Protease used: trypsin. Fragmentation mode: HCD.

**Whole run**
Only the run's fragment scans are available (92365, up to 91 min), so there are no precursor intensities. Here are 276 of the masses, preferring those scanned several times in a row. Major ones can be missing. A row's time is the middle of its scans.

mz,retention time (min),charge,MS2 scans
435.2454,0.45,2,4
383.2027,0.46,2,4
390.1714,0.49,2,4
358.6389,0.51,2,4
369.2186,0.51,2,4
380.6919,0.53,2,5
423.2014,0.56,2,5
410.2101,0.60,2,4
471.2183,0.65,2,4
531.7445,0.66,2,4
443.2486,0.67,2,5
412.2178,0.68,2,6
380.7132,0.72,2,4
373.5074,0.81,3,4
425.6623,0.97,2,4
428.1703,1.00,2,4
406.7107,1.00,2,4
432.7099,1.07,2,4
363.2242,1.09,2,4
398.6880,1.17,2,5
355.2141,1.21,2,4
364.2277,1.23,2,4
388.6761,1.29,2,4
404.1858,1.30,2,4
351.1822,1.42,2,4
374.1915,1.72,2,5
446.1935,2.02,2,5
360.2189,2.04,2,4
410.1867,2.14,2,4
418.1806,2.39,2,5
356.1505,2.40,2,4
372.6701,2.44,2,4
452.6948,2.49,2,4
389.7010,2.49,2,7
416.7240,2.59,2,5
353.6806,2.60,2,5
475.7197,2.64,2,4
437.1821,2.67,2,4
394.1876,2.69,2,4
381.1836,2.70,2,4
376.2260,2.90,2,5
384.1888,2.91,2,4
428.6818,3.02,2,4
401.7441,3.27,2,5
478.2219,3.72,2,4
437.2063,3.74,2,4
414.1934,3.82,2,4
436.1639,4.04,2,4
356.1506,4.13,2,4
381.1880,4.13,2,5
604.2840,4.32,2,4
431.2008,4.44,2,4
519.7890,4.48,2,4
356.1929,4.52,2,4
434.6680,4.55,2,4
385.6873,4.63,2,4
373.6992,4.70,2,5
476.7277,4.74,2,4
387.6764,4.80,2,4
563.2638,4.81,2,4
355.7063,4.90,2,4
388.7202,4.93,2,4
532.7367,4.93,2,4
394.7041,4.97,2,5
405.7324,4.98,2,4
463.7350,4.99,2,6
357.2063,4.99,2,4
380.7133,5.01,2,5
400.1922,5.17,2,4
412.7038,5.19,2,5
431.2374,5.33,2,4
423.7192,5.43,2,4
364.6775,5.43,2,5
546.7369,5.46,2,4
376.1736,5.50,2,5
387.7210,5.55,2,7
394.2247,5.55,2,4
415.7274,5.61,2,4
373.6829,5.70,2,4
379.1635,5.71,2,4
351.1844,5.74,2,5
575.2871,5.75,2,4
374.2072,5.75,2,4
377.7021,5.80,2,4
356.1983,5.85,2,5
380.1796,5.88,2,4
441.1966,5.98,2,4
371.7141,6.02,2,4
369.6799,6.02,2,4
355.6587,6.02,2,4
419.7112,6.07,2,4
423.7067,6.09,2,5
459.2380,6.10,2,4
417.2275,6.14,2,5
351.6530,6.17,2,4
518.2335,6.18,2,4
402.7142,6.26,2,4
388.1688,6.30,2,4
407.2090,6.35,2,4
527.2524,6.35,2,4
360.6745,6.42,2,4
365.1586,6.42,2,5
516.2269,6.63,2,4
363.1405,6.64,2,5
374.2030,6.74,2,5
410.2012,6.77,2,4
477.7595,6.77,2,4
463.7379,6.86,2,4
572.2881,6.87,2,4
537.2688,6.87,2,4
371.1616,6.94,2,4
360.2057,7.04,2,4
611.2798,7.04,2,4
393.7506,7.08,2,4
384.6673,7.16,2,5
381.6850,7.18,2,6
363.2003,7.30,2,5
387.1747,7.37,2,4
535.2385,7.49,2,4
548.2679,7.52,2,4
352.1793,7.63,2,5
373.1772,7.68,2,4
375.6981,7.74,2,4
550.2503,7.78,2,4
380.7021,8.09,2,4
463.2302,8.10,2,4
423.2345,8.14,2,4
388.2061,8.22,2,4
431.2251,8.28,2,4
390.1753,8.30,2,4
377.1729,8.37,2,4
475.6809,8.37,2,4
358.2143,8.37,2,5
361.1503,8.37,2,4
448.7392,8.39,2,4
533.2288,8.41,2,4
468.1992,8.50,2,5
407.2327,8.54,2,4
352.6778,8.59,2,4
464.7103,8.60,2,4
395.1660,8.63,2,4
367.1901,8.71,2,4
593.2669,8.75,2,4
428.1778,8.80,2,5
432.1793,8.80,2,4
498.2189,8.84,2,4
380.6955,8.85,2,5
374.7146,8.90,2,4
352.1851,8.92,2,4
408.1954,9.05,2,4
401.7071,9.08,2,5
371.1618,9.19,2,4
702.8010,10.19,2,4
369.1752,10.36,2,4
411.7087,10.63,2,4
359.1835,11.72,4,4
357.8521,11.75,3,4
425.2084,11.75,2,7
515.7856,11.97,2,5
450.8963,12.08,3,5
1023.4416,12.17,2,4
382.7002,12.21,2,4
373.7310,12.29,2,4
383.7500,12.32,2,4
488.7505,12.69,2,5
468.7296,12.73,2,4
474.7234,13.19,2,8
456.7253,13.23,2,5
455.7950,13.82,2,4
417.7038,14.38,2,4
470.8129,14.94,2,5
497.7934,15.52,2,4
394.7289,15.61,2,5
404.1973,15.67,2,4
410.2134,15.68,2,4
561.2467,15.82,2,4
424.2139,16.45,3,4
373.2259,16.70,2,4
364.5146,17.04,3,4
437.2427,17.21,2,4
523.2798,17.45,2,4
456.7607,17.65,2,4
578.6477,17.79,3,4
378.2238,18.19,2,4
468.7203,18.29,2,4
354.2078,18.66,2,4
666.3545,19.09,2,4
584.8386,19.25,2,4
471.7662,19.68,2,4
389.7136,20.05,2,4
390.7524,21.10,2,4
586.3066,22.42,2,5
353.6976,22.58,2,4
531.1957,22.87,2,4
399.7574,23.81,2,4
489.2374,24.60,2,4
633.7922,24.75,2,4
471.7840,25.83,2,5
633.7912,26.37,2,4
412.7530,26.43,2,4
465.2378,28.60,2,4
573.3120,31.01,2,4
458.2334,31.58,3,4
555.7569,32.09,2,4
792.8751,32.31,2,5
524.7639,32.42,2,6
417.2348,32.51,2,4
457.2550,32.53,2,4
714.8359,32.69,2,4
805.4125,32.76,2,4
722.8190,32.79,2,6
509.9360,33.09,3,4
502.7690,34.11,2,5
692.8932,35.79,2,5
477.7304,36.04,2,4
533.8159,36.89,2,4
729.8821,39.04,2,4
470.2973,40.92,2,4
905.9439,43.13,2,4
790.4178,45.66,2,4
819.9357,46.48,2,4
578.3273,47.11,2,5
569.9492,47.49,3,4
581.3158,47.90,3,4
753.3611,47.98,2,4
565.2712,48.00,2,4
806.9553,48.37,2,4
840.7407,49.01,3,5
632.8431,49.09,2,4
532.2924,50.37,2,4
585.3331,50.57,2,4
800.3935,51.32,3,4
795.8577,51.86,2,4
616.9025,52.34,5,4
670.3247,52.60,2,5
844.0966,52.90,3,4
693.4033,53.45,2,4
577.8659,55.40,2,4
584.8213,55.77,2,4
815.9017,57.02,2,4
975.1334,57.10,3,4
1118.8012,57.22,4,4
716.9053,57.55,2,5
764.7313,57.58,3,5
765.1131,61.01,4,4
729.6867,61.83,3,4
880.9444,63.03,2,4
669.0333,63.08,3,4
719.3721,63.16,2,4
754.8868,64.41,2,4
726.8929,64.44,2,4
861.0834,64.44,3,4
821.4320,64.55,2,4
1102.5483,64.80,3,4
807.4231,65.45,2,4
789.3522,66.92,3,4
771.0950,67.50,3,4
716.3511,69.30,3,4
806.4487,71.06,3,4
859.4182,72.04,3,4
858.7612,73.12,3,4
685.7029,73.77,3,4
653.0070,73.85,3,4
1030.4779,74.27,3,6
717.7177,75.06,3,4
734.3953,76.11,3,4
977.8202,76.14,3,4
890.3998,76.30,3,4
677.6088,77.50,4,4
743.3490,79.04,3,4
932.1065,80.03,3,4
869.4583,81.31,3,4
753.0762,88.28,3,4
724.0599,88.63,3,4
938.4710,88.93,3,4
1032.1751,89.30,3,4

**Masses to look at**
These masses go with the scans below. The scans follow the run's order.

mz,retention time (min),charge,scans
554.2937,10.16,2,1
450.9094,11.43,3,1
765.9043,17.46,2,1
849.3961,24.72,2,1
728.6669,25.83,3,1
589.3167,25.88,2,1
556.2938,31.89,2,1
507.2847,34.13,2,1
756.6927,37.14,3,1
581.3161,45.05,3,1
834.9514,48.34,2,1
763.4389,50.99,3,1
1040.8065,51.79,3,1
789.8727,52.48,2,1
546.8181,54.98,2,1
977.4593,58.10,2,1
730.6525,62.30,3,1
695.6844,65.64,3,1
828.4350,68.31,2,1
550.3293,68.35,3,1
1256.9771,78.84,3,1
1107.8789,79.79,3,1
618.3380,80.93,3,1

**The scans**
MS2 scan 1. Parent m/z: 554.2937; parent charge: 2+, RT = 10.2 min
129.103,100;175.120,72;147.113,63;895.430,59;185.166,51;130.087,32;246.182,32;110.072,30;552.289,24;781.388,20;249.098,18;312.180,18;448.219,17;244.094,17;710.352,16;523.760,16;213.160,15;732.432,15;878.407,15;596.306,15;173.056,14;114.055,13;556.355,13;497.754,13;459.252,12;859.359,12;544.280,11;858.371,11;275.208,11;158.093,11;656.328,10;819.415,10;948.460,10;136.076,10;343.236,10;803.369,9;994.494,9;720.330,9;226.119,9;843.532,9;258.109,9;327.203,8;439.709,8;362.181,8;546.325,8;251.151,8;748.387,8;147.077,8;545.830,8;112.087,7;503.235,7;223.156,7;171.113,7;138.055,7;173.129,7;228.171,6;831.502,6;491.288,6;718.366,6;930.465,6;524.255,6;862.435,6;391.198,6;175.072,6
Possible peptides:
* IVNANHFHR (confidence 0.99)
Assignments: y1 +R = 175.120 | y2 +H = 312.180 | y3 +F = 459.252 | y4 +H = 596.306 | y5 +N = 710.352 | y6 +A = 781.388 | y6^2 = 391.198 | y7 +N = 895.430 | y7^2 = 448.219 | y8 +V = 994.494 | y8^2 = 497.754 | b2 +IV = 213.160 | b3 +N = 327.203 | y1-NH3 = 158.093 | y7-NH3 = 878.407 | y7-NH3^2 = 439.709 | a2 = 185.166 | H immonium = 110.072 | R-NH3 immonium = 112.087

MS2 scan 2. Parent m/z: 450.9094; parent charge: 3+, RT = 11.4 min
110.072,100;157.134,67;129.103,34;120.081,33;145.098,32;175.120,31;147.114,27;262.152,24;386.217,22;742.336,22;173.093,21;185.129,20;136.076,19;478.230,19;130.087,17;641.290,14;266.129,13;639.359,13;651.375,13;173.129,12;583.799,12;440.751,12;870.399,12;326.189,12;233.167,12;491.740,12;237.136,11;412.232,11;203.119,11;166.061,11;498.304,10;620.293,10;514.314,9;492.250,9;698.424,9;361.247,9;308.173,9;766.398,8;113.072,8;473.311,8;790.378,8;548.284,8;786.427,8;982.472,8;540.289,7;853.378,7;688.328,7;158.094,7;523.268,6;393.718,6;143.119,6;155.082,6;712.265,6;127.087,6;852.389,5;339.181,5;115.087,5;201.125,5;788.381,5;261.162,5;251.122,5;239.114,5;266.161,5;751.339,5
Possible peptides:
* AIALSEDHKPNR (confidence 0.99)
Assignments: y1 +R = 175.120 | y3 +PN = 386.217 | y4 +K = 514.314 | y5 +H = 651.375 | y5^2 = 326.189 | y6 +D = 766.398 | y8 +SE = 982.472 | y8^2 = 491.740 | y9^2 +L = 548.284 | y10^2 +A = 583.799 | b2 +AI = 185.129 | y1-NH3 = 158.094 | b10-NH3^2 = 523.268 | a2 = 157.134 | H immonium = 110.072

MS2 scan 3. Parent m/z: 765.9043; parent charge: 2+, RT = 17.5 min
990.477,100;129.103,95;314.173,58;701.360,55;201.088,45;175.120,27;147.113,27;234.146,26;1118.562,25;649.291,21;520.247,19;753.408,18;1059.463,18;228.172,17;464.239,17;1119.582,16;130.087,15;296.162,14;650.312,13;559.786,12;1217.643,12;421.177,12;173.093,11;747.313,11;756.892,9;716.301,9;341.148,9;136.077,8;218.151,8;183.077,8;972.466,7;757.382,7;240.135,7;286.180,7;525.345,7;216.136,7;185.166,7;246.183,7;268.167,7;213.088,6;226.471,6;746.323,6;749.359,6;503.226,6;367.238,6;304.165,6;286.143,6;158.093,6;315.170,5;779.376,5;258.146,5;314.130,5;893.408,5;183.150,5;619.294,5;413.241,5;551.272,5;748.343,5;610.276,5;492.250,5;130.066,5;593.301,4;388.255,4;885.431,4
Possible peptides:
* EAIVKPNESVTESK (confidence 0.99)
Assignments: y1 +K = 147.113 | y2 +S = 234.146 | y4 +TE = 464.239 | y7 +ESV = 779.376 | y9 +PN = 990.477 | y10 +K = 1118.562 | y10^2 = 559.786 | y11 +V = 1217.643 | b2 +EA = 201.088 | b3 +I = 314.173 | b4 +V = 413.241 | y1-H2O = 129.103 | y1-NH3 = 130.087 | y2-H2O = 216.136 | y9-H2O = 972.466 | y10-NH3^2 = 551.272 | b2-H2O = 183.077 | b3-H2O = 296.162 | a2 = 173.093 | a3 = 286.180 | VK internal = 228.172 | PNE internal = 341.148

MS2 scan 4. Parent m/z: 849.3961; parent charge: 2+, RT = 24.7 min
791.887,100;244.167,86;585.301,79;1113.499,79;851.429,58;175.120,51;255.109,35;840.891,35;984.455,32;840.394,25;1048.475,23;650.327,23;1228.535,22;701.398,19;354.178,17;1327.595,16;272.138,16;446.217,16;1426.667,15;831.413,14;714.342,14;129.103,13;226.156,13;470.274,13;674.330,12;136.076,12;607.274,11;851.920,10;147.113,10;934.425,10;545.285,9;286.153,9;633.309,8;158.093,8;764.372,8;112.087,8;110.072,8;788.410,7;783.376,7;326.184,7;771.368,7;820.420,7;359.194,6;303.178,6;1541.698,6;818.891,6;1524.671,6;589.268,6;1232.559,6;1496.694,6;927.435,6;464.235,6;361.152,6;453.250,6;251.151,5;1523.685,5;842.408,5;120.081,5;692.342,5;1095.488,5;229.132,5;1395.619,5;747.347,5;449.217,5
Possible peptides:
* DRVVDEGYNPSYGAR (confidence 0.99)
Assignments: y1 +R = 175.120 | y3 +GA = 303.178 | y6 +PSY = 650.327 | y7 +N = 764.372 | y8 +Y = 927.435 | y9 +G = 984.455 | y10 +E = 1113.499 | y11 +D = 1228.535 | y12 +V = 1327.595 | y13 +V = 1426.667 | y14^2 +R = 791.887 | b2 +DR = 272.138 | b4 +VV = 470.274 | b5 +D = 585.301 | b6 +E = 714.342 | b7 +G = 771.368 | b8 +Y = 934.425 | b9 +N = 1048.475 | b11 +PS = 1232.559 | b12 +Y = 1395.619 | b14 +GA = 1523.685 | y1-NH3 = 158.093 | y2-NH3 = 229.132 | y3-NH3 = 286.153 | y4-NH3 = 449.217 | y7-NH3 = 747.347 | y10-H2O = 1095.488 | y14-NH3^2 = 783.376 | b2-NH3 = 255.109 | b3-NH3 = 354.178 | b4-NH3 = 453.250 | p-H2O^2 = 840.394 | p-NH3^2 = 840.891 | R-NH3 immonium = 112.087 | Y immonium = 136.076

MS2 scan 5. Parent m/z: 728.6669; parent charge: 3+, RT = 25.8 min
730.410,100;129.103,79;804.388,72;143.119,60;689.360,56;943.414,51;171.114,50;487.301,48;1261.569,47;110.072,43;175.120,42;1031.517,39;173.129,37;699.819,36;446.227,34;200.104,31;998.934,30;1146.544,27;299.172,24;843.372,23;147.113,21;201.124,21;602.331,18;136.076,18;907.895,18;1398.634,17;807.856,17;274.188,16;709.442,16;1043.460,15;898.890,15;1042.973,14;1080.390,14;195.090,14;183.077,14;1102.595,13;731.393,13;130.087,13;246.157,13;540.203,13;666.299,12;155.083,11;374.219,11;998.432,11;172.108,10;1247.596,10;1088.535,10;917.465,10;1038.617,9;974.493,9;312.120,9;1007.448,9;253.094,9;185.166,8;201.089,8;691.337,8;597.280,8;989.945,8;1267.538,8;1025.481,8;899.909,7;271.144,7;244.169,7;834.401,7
Possible peptides:
* VAQAEASEHDDGGIDSDLQAR (confidence 0.99)
Assignments: y1 +R = 175.120 | y2 +A = 246.157 | y3 +Q = 374.219 | y4 +L = 487.301 | y5 +D = 602.331 | y6 +S = 689.360 | y7 +D = 804.388 | y8 +I = 917.465 | y9 +G = 974.493 | y10 +G = 1031.517 | y11 +D = 1146.544 | y12 +D = 1261.569 | y13 +H = 1398.634 | y13^2 = 699.819 | y15^2 +SE = 807.856 | y16^2 +A = 843.372 | y17^2 +E = 907.895 | y18^2 +A = 943.414 | y19^2 +Q = 1007.448 | y20^2 +A = 1042.973 | b2 +VA = 171.114 | b3 +Q = 299.172 | y17-H2O^2 = 898.890 | y19-H2O^2 = 998.432 | y19-NH3^2 = 998.934 | a2 = 143.119 | AQ-CO internal = 172.108 | AE-H2O internal = 183.077 | AQ internal = 200.104 | AE internal = 201.089 | HD internal = 253.094 | AQA internal = 271.144 | H immonium = 110.072

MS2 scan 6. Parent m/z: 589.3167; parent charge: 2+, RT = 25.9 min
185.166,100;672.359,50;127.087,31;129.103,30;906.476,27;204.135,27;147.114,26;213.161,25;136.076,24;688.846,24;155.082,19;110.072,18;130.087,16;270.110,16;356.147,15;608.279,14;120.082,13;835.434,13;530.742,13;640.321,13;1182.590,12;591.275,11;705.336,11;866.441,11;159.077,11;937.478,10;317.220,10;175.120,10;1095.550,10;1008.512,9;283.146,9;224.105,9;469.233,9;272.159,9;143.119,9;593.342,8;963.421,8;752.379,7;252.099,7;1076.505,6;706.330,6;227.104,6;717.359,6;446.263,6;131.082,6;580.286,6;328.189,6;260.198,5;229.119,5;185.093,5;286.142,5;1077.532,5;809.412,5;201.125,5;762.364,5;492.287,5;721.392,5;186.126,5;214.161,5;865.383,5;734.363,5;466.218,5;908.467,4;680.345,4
Possible peptides:
* TGIANQTTMLK (confidence 0.99)
Assignments: y1 +K = 147.114 | y2 +L = 260.198 | y4 +TM = 492.287 | y6 +QT = 721.392 | y7 +N = 835.434 | y8 +A = 906.476 | b2 +TG = 159.077 | b3 +I = 272.159 | y1-H2O = 129.103 | y1-NH3 = 130.087 | a2 = 131.082

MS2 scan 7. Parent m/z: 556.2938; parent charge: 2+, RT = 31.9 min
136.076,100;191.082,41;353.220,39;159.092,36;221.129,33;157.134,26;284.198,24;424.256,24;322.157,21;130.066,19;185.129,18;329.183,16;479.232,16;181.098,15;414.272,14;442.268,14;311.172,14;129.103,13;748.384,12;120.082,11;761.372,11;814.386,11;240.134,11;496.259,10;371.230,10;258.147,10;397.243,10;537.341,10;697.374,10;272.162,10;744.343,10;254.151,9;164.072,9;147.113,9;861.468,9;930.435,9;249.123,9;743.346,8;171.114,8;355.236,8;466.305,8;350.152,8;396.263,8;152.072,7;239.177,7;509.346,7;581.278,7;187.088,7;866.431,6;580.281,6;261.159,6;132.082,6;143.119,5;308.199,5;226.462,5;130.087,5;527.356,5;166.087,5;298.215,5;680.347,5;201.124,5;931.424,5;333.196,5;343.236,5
Possible peptides:
* ALIAYTSMNK (confidence 0.99)
Assignments: y1 +K = 147.113 | y2 +N = 261.159 | y4 +SM = 479.232 | y5 +T = 580.281 | y6 +Y = 743.346 | y7 +A = 814.386 | b2 +AL = 185.129 | b3 +I = 298.215 | y1-H2O = 129.103 | y1-NH3 = 130.087 | a2 = 157.134 | Y immonium = 136.076

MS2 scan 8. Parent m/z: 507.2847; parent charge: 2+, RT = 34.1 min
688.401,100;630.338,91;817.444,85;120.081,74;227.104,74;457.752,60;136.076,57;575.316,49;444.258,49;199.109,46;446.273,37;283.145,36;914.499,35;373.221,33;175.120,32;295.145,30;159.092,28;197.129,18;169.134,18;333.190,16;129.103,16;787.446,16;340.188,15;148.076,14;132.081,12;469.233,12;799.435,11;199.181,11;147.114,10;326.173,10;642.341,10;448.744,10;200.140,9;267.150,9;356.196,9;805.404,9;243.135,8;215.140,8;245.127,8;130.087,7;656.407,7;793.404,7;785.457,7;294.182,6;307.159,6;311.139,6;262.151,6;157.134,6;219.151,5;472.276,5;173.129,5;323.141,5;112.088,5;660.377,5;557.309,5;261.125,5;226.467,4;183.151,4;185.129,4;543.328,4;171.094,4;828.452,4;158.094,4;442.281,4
Possible peptides:
* VPELEIASR (confidence 0.99)
Assignments: y1 +R = 175.120 | y2 +S = 262.151 | y3 +A = 333.190 | y4 +I = 446.273 | y5 +E = 575.316 | y6 +L = 688.401 | y7 +E = 817.444 | y8 +P = 914.499 | y8^2 = 457.752 | b2 +VP = 197.129 | b3 +E = 326.173 | y1-NH3 = 158.094 | y2-NH3 = 245.127 | y5-H2O = 557.309 | y7-H2O = 799.435 | y8-H2O^2 = 448.744 | a2 = 169.134 | PEL internal = 340.188 | PELE internal = 469.233 | R-NH3 immonium = 112.088

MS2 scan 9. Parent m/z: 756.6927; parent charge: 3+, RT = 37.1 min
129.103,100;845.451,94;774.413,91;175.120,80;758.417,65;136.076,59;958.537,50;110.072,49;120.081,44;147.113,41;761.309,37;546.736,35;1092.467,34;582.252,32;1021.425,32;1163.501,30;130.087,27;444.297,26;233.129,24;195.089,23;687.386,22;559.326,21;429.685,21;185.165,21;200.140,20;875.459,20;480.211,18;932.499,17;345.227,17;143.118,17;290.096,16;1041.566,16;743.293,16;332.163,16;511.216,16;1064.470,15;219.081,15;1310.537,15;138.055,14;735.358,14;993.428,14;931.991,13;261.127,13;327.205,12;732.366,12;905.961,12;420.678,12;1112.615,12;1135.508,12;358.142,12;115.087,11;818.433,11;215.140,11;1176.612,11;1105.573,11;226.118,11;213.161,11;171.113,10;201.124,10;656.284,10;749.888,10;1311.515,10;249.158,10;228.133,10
Possible peptides:
* ADRDESSPYAAM[Oxidation]LASQDVAVR (confidence 0.99)
Assignments: y1 +R = 175.120 | y3 +AV = 345.227 | y4 +V = 444.297 | y5 +D = 559.326 | y6 +Q = 687.386 | y7 +S = 774.413 | y8 +A = 845.451 | y9 +L = 958.537 | y10 +M[Oxidation] = 1105.573 | y11 +A = 1176.612 | b7 = 761.309 | b8^2 +P = 429.685 | b9 +Y = 1021.425 | b9^2 = 511.216 | b10 +A = 1092.467 | b10^2 = 546.736 | b11 +A = 1163.501 | b11^2 = 582.252 | b12 +M[Oxidation] = 1310.537 | y11-CH4SO = 1112.615 | b7-H2O = 743.293 | b8-H2O^2 = 420.678 | a9 = 993.428 | a10 = 1064.470 | a11 = 1135.508 | p-CH4SO^3 = 735.358 | VA-CO internal = 143.118 | VA internal = 171.113 | AM[Oxidation] internal = 219.081 | PY-CO internal = 233.129 | PY internal = 261.127 | PYA internal = 332.163 | Y immonium = 136.076

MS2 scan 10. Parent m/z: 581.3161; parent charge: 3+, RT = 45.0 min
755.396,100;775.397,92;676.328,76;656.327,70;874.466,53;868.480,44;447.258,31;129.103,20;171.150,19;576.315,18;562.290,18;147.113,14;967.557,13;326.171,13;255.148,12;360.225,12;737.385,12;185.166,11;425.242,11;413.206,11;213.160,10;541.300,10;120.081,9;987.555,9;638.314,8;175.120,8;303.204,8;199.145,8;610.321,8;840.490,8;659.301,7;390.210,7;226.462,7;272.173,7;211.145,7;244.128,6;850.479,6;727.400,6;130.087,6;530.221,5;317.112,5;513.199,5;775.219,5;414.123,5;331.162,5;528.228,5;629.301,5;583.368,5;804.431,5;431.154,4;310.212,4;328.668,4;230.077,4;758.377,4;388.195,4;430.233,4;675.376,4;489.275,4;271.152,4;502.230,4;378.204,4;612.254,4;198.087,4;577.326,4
Possible peptides:
* KDSPLDVIVVNDSGGVK (confidence 0.99)
Assignments: y1 +K = 147.113 | y3 +GV = 303.204 | y4 +G = 360.225 | y5 +S = 447.258 | y6 +D = 562.290 | y7 +N = 676.328 | y8 +V = 775.397 | y9 +V = 874.466 | y10 +I = 987.555 | b2 +KD = 244.128 | b3 +S = 331.162 | b5 +PL = 541.300 | b5^2 = 271.152 | b6 +D = 656.327 | b6^2 = 328.668 | b7 +V = 755.396 | b7^2 = 378.204 | b8 +I = 868.480 | b9 +V = 967.557 | y1-H2O = 129.103 | y1-NH3 = 130.087 | y5-NH3 = 430.233 | y7-NH3 = 659.301 | y8-NH3 = 758.377 | b6-H2O = 638.314 | b7-H2O = 737.385 | a7 = 727.400 | a8 = 840.490 | VV-CO internal = 171.150 | VI-CO internal = 185.166 | VV internal = 199.145 | PL internal = 211.145 | VI internal = 213.160 | ND internal = 230.077 | NDS internal = 317.112 | PLD internal = 326.171 | DSPL internal = 413.206 | PLDV internal = 425.242

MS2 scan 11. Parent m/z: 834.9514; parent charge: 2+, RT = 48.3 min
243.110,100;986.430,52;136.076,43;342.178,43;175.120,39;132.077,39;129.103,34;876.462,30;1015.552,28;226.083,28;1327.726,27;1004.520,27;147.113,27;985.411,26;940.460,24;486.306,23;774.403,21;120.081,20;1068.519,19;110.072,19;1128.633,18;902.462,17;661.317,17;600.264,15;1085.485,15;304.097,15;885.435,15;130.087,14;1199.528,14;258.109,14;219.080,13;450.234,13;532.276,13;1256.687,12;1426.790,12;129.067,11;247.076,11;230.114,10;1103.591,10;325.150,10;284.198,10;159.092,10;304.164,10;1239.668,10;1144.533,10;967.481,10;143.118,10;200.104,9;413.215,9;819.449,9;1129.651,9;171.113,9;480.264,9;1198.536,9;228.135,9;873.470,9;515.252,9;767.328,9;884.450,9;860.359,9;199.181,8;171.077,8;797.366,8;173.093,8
Possible peptides:
* NQVAQLLQLEQEQK (confidence 0.99)
Assignments: y1 +K = 147.113 | y4 +QEQ = 532.276 | y5 +E = 661.317 | y6 +L = 774.403 | y7 +Q = 902.462 | y8 +L = 1015.552 | y9 +L = 1128.633 | y10 +Q = 1256.687 | y11 +A = 1327.726 | y12 +V = 1426.790 | b2 +NQ = 243.110 | b3 +V = 342.178 | b4 +A = 413.215 | y1-H2O = 129.103 | y1-NH3 = 130.087 | y4-NH3 = 515.252 | y7-H2O = 884.450 | y7-NH3 = 885.435 | y10-NH3 = 1239.668 | b2-NH3 = 226.083 | b3-NH3 = 325.150

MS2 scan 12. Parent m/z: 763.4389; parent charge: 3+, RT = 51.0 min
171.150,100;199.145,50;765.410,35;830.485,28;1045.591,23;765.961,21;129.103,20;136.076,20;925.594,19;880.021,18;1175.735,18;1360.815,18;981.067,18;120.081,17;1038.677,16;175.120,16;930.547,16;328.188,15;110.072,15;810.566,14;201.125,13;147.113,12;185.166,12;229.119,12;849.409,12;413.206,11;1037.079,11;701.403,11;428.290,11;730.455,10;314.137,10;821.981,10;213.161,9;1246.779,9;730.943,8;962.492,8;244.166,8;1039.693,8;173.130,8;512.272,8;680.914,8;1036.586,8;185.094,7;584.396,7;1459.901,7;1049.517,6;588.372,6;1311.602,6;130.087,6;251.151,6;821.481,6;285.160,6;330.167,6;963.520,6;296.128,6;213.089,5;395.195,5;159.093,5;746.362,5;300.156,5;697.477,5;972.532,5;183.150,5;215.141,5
Possible peptides:
* VVETTVEAVNAHLDILRPAIK (confidence 0.99)
Assignments: y1 +K = 147.113 | y4 +PAI = 428.290 | y5 +R = 584.396 | y6 +L = 697.477 | y7 +I = 810.566 | y8 +D = 925.594 | y9 +L = 1038.677 | y10 +H = 1175.735 | y10^2 = 588.372 | y11 +A = 1246.779 | y12 +N = 1360.815 | y12^2 = 680.914 | y13 +V = 1459.901 | y13^2 = 730.455 | y14^2 +A = 765.961 | y15^2 +E = 830.485 | y16^2 +V = 880.021 | y17^2 +T = 930.547 | y18^2 +T = 981.067 | y19^2 +E = 1045.591 | b2 +VV = 199.145 | b3 +E = 328.188 | y1-H2O = 129.103 | y1-NH3 = 130.087 | y15-H2O^2 = 821.481 | y15-NH3^2 = 821.981 | y19-H2O^2 = 1036.586 | y19-NH3^2 = 1037.079 | b5-H2O = 512.272 | a2 = 171.150 | TV-CO internal = 173.130 | TV internal = 201.125 | VE internal = 229.119 | HL internal = 251.151 | AVN internal = 285.160 | VEA internal = 300.156 | VET internal = 330.167 | H immonium = 110.072

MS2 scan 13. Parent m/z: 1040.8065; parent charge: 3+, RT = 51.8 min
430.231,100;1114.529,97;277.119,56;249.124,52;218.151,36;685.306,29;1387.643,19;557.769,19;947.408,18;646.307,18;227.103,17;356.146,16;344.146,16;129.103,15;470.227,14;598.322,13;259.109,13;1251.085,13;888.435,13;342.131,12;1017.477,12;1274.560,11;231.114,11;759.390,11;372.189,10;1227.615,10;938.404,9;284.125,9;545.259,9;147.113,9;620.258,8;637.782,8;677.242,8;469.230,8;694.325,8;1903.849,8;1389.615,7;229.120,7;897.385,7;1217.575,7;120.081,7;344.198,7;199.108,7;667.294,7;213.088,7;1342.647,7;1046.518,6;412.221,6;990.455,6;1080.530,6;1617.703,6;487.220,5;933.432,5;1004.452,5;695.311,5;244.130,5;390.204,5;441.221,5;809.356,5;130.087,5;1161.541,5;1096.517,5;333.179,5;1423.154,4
Possible peptides:
* EFIDDPEDKKPEGYDDIPEEITDPDAK (confidence 0.99)
Assignments: y1 +K = 147.113 | y2 +A = 218.151 | y3 +D = 333.179 | y4 +P = 430.231 | y5 +D = 545.259 | y6 +T = 646.307 | y7 +I = 759.390 | y8 +E = 888.435 | y9 +E = 1017.477 | y10 +P = 1114.529 | y10^2 = 557.769 | y11 +I = 1227.615 | y12 +D = 1342.647 | y17 = 1903.849 | y19^2 +KK = 1080.530 | y22^2 +PED = 1251.085 | b2 +EF = 277.119 | b3 +I = 390.204 | b5 +DD = 620.258 | b10 = 1217.575 | b16^2 = 947.408 | y1-H2O = 129.103 | y1-NH3 = 130.087 | y4-H2O = 412.221 | y10-H2O = 1096.517 | b2-H2O = 259.109 | b3-H2O = 372.189 | b4-H2O = 487.220 | b16-H2O^2 = 938.404 | a2 = 249.124 | PE-CO internal = 199.108 | DP internal = 213.088 | PE internal = 227.103 | ID internal = 229.120 | DK internal = 244.130 | PEG internal = 284.125 | DPE internal = 342.131 | IDD internal = 344.146 | PEE internal = 356.146 | IPEE internal = 469.230 | PEDK internal = 470.227 | PEDKK internal = 598.322 | PEGYDD internal = 677.242 | PEEITD internal = 685.306 | F immonium = 120.081

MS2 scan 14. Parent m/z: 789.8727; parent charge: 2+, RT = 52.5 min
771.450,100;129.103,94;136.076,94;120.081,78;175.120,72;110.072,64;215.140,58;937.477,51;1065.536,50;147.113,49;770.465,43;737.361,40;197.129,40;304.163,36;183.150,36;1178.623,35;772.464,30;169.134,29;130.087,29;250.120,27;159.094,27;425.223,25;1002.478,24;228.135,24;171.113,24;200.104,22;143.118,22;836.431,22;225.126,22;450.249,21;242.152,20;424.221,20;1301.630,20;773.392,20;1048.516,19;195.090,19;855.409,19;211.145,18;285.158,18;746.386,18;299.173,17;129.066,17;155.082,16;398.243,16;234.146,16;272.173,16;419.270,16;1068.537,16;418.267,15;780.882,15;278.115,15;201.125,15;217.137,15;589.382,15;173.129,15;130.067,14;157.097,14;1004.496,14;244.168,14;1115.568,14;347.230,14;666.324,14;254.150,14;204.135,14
Possible peptides:
* NYGELFFQNYQR (confidence 0.70)
Assignments: y1 +R = 175.120 | y6 = 855.409 | y7 +F = 1002.478 | y8 +L = 1115.568 | y10 +GE = 1301.630 | b2 +NY = 278.115 | a2 = 250.120 | F immonium = 120.081 | Y immonium = 136.076
Probably co-isolated: LGVQLQTVATDFQR/2 at m/z 788.43, with b2 = 171.113 | b4 = 398.243 | y3 = 450.249 | y5 = 666.324 | y6 = 737.361 | y7 = 836.431 | y8 = 937.477 | y9 = 1065.536 | y10 = 1178.623

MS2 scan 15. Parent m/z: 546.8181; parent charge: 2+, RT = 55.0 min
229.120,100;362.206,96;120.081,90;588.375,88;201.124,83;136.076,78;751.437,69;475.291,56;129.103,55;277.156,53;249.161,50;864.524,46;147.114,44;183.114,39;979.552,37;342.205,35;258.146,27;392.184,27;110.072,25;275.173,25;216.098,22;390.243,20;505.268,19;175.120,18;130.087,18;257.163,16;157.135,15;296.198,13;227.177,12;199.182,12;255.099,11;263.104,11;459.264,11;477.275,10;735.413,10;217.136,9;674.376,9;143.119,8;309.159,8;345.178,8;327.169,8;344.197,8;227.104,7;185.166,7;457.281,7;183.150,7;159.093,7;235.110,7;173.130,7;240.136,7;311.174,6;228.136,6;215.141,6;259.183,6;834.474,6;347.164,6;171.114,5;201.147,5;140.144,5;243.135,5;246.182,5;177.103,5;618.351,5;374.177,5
Possible peptides:
* LDLYLLSQK (confidence 0.85)
* LDIYLLSQK (confidence 0.15)
Assignments (top candidate): y1 +K = 147.114 | y2 +Q = 275.173 | y3 +S = 362.206 | y4 +L = 475.291 | y5 +L = 588.375 | y6 +Y = 751.437 | y7 +L = 864.524 | y8 +D = 979.552 | b2 +LD = 229.120 | b3 +L = 342.205 | b4 +Y = 505.268 | b5 +L = 618.351 | y1-H2O = 129.103 | y1-NH3 = 130.087 | y2-H2O = 257.163 | y2-NH3 = 258.146 | y3-H2O = 344.197 | y3-NH3 = 345.178 | y4-H2O = 457.281 | a2 = 201.124 | a4 = 477.275 | LL-CO internal = 199.182 | SQ internal = 216.098 | LL internal = 227.177 | LY-CO internal = 249.161 | LY internal = 277.156 | LYL internal = 390.243 | DLY internal = 392.184 | Y immonium = 136.076

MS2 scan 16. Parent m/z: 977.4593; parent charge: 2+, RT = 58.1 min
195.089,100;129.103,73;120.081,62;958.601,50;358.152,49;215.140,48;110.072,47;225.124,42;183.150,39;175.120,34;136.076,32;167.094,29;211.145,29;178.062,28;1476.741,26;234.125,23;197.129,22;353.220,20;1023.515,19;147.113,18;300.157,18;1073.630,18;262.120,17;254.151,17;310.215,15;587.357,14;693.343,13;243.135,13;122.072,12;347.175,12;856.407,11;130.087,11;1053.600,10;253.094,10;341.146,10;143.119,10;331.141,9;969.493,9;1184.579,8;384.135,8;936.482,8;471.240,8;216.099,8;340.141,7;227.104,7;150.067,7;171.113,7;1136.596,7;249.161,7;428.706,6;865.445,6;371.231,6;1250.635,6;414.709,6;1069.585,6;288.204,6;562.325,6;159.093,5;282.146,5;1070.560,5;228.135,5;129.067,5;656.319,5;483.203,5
Possible peptides:
* NFSEPENLSAYDGLELR (confidence 0.99)
Assignments: y1 +R = 175.120 | y2 +L = 288.204 | y5 +GLE = 587.357 | y7 +YD = 865.445 | y8 +A = 936.482 | y9 +S = 1023.515 | y10 +L = 1136.596 | y11 +N = 1250.635 | y13 +PE = 1476.741 | b2 +NF = 262.120 | b3-H2O = 331.141 | a2 = 234.125 | GLE-H2O internal = 282.146 | GLE internal = 300.157 | PEN internal = 341.146 | F immonium = 120.081 | Y immonium = 136.076

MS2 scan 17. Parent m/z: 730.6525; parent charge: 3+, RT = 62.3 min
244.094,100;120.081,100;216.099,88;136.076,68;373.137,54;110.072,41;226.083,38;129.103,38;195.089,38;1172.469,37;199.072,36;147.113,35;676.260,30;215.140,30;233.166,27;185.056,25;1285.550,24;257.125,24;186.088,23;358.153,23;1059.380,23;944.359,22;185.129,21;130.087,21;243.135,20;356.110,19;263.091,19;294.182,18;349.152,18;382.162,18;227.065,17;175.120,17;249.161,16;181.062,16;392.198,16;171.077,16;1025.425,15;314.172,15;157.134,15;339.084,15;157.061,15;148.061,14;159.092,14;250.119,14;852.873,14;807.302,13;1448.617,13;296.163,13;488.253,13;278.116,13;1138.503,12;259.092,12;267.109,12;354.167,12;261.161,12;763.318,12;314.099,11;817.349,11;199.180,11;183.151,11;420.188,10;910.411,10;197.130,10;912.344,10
Possible peptides:
* NEELAANYLLDHMHEFDE (confidence 0.99)
Assignments: y1 +E = 148.061 | y2 +D = 263.091 | y5 +HEF = 676.260 | y6 +M = 807.302 | y7 +H = 944.359 | y8 +D = 1059.380 | y9 +L = 1172.469 | y10 +L = 1285.550 | y11 +Y = 1448.617 | y13^2 +AN = 817.349 | y14^2 +A = 852.873 | b2 +NE = 244.094 | b3 +E = 373.137 | b2-H2O = 226.083 | b2-NH3 = 227.065 | b3-NH3 = 356.110 | a2 = 216.099 | LA-CO internal = 157.134 | LA internal = 185.129 | AN internal = 186.088 | EL-CO internal = 215.140 | EL internal = 243.135 | NY-CO internal = 250.119 | AAN internal = 257.125 | EE internal = 259.092 | HE internal = 267.109 | NY internal = 278.116 | ELA-H2O internal = 296.163 | ELA internal = 314.172 | ANY internal = 349.152 | AANY internal = 420.188 | H immonium = 110.072 | F immonium = 120.081 | Y immonium = 136.076

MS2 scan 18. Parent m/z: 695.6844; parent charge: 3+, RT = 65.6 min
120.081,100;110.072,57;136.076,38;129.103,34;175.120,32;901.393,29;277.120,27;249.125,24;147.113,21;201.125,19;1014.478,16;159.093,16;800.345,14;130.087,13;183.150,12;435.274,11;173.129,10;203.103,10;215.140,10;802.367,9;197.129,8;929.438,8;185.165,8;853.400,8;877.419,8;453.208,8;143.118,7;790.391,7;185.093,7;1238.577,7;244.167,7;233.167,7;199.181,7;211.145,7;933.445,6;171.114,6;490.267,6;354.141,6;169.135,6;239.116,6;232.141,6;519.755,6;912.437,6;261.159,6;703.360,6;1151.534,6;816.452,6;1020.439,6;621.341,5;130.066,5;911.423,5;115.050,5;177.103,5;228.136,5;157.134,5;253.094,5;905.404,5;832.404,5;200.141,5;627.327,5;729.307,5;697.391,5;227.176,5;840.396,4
Possible peptides: unidentified

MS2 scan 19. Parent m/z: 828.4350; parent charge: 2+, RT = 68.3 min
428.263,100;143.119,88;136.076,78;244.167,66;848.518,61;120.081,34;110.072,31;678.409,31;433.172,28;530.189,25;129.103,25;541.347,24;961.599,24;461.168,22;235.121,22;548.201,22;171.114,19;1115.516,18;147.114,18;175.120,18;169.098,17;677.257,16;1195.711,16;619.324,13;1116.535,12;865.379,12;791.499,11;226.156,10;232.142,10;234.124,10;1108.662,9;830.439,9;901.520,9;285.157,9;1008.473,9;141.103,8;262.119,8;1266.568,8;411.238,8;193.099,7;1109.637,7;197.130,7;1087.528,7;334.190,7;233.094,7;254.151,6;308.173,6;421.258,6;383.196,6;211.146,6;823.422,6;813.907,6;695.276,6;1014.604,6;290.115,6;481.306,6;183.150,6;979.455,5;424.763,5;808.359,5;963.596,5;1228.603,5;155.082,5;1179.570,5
Possible peptides:
* [Gln->pyro-Glu]-QEGYSFIGLHIPVGR (confidence 0.90)
Assignments: y1 +R = 175.120 | y2 +G = 232.142 | y4 +PV = 428.263 | y5 +I = 541.347 | y6 +H = 678.409 | y7 +L = 791.499 | y8 +G = 848.518 | y8^2 = 424.763 | y9 +I = 961.599 | y9^2 = 481.306 | y10 +F = 1108.662 | y11 +S = 1195.711 | b4 = 461.168 | b5 +S = 548.201 | b6 +F = 695.276 | b7 +I = 808.359 | b8 +G = 865.379 | b10 +LH = 1115.516 | b11 +I = 1228.603 | y4-NH3 = 411.238 | b5-H2O = 530.189 | b6-H2O = 677.257 | a4 = 433.172 | a10 = 1087.528 | IG-CO internal = 143.119 | IG internal = 171.114 | IP-CO internal = 183.150 | PV internal = 197.130 | IP internal = 211.146 | PVG internal = 254.151 | GLH internal = 308.173 | IGLH internal = 421.258 | H immonium = 110.072 | F immonium = 120.081 | Y immonium = 136.076

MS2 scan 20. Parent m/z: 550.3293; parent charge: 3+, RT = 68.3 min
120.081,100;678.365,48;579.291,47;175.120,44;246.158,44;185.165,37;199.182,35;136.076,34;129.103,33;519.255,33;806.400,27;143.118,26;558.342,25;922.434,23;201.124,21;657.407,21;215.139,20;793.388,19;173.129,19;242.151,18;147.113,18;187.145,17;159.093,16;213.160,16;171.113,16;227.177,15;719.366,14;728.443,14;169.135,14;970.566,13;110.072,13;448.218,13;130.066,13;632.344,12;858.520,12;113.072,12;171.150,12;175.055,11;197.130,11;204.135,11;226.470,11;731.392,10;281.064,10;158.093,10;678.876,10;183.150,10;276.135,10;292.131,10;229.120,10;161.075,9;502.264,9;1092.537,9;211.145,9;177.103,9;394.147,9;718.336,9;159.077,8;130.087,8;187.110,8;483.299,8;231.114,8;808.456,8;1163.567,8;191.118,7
Possible peptides:
* LIAANPVELAVGNIVR (confidence 0.99)
Assignments: y1 +R = 175.120 | y5 = 558.342 | y6 +V = 657.407 | y7 +A = 728.443 | y9 +EL = 970.566 | b2 +LI = 227.177 | b5 +AAN = 483.299 | b8 +PVE = 808.456 | y1-NH3 = 158.093 | a2 = 199.182

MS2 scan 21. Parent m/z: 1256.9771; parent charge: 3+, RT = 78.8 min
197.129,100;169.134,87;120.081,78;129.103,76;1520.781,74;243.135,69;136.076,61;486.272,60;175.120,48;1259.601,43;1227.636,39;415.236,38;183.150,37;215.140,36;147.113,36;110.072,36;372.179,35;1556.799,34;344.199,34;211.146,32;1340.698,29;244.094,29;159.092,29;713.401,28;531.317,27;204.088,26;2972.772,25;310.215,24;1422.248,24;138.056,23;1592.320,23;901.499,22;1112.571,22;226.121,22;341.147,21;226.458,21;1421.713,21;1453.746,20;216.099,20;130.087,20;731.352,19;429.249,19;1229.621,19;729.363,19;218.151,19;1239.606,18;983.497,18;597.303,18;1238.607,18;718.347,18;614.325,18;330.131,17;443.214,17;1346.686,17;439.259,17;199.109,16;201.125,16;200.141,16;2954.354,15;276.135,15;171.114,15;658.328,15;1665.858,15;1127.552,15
Possible peptides:
* NEPVFAAPTPIINPILREEMANESYEQAIAALEK (confidence 0.60)
Assignments: y1 +K = 147.113 | y5 = 531.317 | y27^2 = 1520.781 | b2 +NE = 244.094 | b3 +P = 341.147 | b6 +VFA = 658.328 | b7 +A = 729.363 | y1-H2O = 129.103 | y1-NH3 = 130.087 | a2 = 216.099 | PVF internal = 344.199 | PVFA internal = 415.236 | PVFAA internal = 486.272 | F immonium = 120.081 | Y immonium = 136.076

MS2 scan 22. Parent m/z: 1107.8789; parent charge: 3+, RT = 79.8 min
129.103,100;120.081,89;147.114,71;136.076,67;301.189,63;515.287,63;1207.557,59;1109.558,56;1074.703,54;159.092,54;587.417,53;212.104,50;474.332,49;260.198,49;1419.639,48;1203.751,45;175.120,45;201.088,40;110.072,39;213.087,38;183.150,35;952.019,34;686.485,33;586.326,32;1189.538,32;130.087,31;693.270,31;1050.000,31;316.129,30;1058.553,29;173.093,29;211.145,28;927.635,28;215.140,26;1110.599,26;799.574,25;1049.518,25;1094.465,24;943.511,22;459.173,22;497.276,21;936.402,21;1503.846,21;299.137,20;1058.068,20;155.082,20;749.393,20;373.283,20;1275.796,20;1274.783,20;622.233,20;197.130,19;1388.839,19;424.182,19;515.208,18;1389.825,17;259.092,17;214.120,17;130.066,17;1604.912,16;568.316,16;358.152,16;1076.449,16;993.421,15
Possible peptides:
* AEEEYAKN[Deamidated]GTIPDPNSTDNAEFQLVLTIIK (confidence 0.98)
Assignments: y1 +K = 147.114 | y2 +I = 260.198 | y3 +I = 373.283 | y4 +T = 474.332 | y5 +L = 587.417 | y6 +V = 686.485 | y7 +L = 799.574 | y8 +Q = 927.635 | y9 +F = 1074.703 | y10 +E = 1203.751 | y11 +A = 1274.783 | y12 +N = 1388.839 | y13 +D = 1503.846 | y14 +T = 1604.912 | y17^2 +PNS = 952.019 | y19^2 +PD = 1058.068 | b2 +AE = 201.088 | b4 +EE = 459.173 | b5 +Y = 622.233 | b6 +A = 693.270 | b8 +KN[Deamidated] = 936.402 | b9 +G = 993.421 | b10 +T = 1094.465 | b11 +I = 1207.557 | b13 +PD = 1419.639 | y1-H2O = 129.103 | y1-NH3 = 130.087 | y17-NH3^2 = 943.511 | b10-H2O = 1076.449 | b11-H2O = 1189.538 | a2 = 173.093 | IP-CO internal = 183.150 | TI-H2O internal = 197.130 | IP internal = 211.145 | PN internal = 212.104 | PD internal = 213.087 | TI internal = 215.140 | EE internal = 259.092 | PNS internal = 299.137 | F immonium = 120.081 | Y immonium = 136.076 | y11 isotope = 1275.796

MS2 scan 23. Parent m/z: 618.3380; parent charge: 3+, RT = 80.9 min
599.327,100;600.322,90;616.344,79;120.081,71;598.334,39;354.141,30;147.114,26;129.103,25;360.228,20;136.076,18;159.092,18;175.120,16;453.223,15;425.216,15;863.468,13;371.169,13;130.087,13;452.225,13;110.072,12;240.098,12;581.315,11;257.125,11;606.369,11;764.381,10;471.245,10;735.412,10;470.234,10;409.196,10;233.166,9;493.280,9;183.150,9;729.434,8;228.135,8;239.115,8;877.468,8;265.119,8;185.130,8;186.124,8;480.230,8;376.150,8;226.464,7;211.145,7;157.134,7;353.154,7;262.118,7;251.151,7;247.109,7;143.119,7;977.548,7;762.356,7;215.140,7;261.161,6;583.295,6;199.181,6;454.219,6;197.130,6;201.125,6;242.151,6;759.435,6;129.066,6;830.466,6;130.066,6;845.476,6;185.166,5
Possible peptides:
* HLLELEQLLNGIAMMK (confidence 0.90)
Assignments: y1 +K = 147.114 | y3 +MM = 409.196 | y4 +A = 480.230 | y7 +NGI = 764.381 | y8 +L = 877.468 | b2 +HL = 251.151 | b4 +LE = 493.280 | b5 +L = 606.369 | b6 +E = 735.412 | b7 +Q = 863.468 | y1-H2O = 129.103 | y1-NH3 = 130.087 | H immonium = 110.072

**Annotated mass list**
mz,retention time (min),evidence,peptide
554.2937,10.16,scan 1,IVNANHFHR
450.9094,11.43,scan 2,AIALSEDHKPNR
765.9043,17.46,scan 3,EAIVKPNESVTESK
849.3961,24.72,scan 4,DRVVDEGYNPSYGAR
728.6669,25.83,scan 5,VAQAEASEHDDGGIDSDLQAR
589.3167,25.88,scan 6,TGIANQTTMLK
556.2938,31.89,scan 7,ALIAYTSMNK
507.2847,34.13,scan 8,VPELEIASR
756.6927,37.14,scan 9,ADRDESSPYAAM[Oxidation]LASQDVAVR
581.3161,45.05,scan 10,KDSPLDVIVVNDSGGVK
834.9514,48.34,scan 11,NQVAQLLQLEQEQK
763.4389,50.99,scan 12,VVETTVEAVNAHLDILRPAIK
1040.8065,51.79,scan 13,EFIDDPEDKKPEGYDDIPEEITDPDAK
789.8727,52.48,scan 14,NYGELFFQNYQR (uncertain)
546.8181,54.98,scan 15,LDLYLLSQK
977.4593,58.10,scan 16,NFSEPENLSAYDGLELR
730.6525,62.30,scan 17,NEELAANYLLDHMHEFDE
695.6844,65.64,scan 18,not assigned
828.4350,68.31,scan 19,[Gln->pyro-Glu]-QEGYSFIGLHIPVGR
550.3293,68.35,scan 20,LIAANPVELAVGNIVR
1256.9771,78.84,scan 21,NEPVFAAPTPIINPILREEMANESYEQAIAALEK (uncertain)
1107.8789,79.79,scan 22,AEEEYAKN[Deamidated]GTIPDPNSTDNAEFQLVLTIIK
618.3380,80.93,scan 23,HLLELEQLLNGIAMMK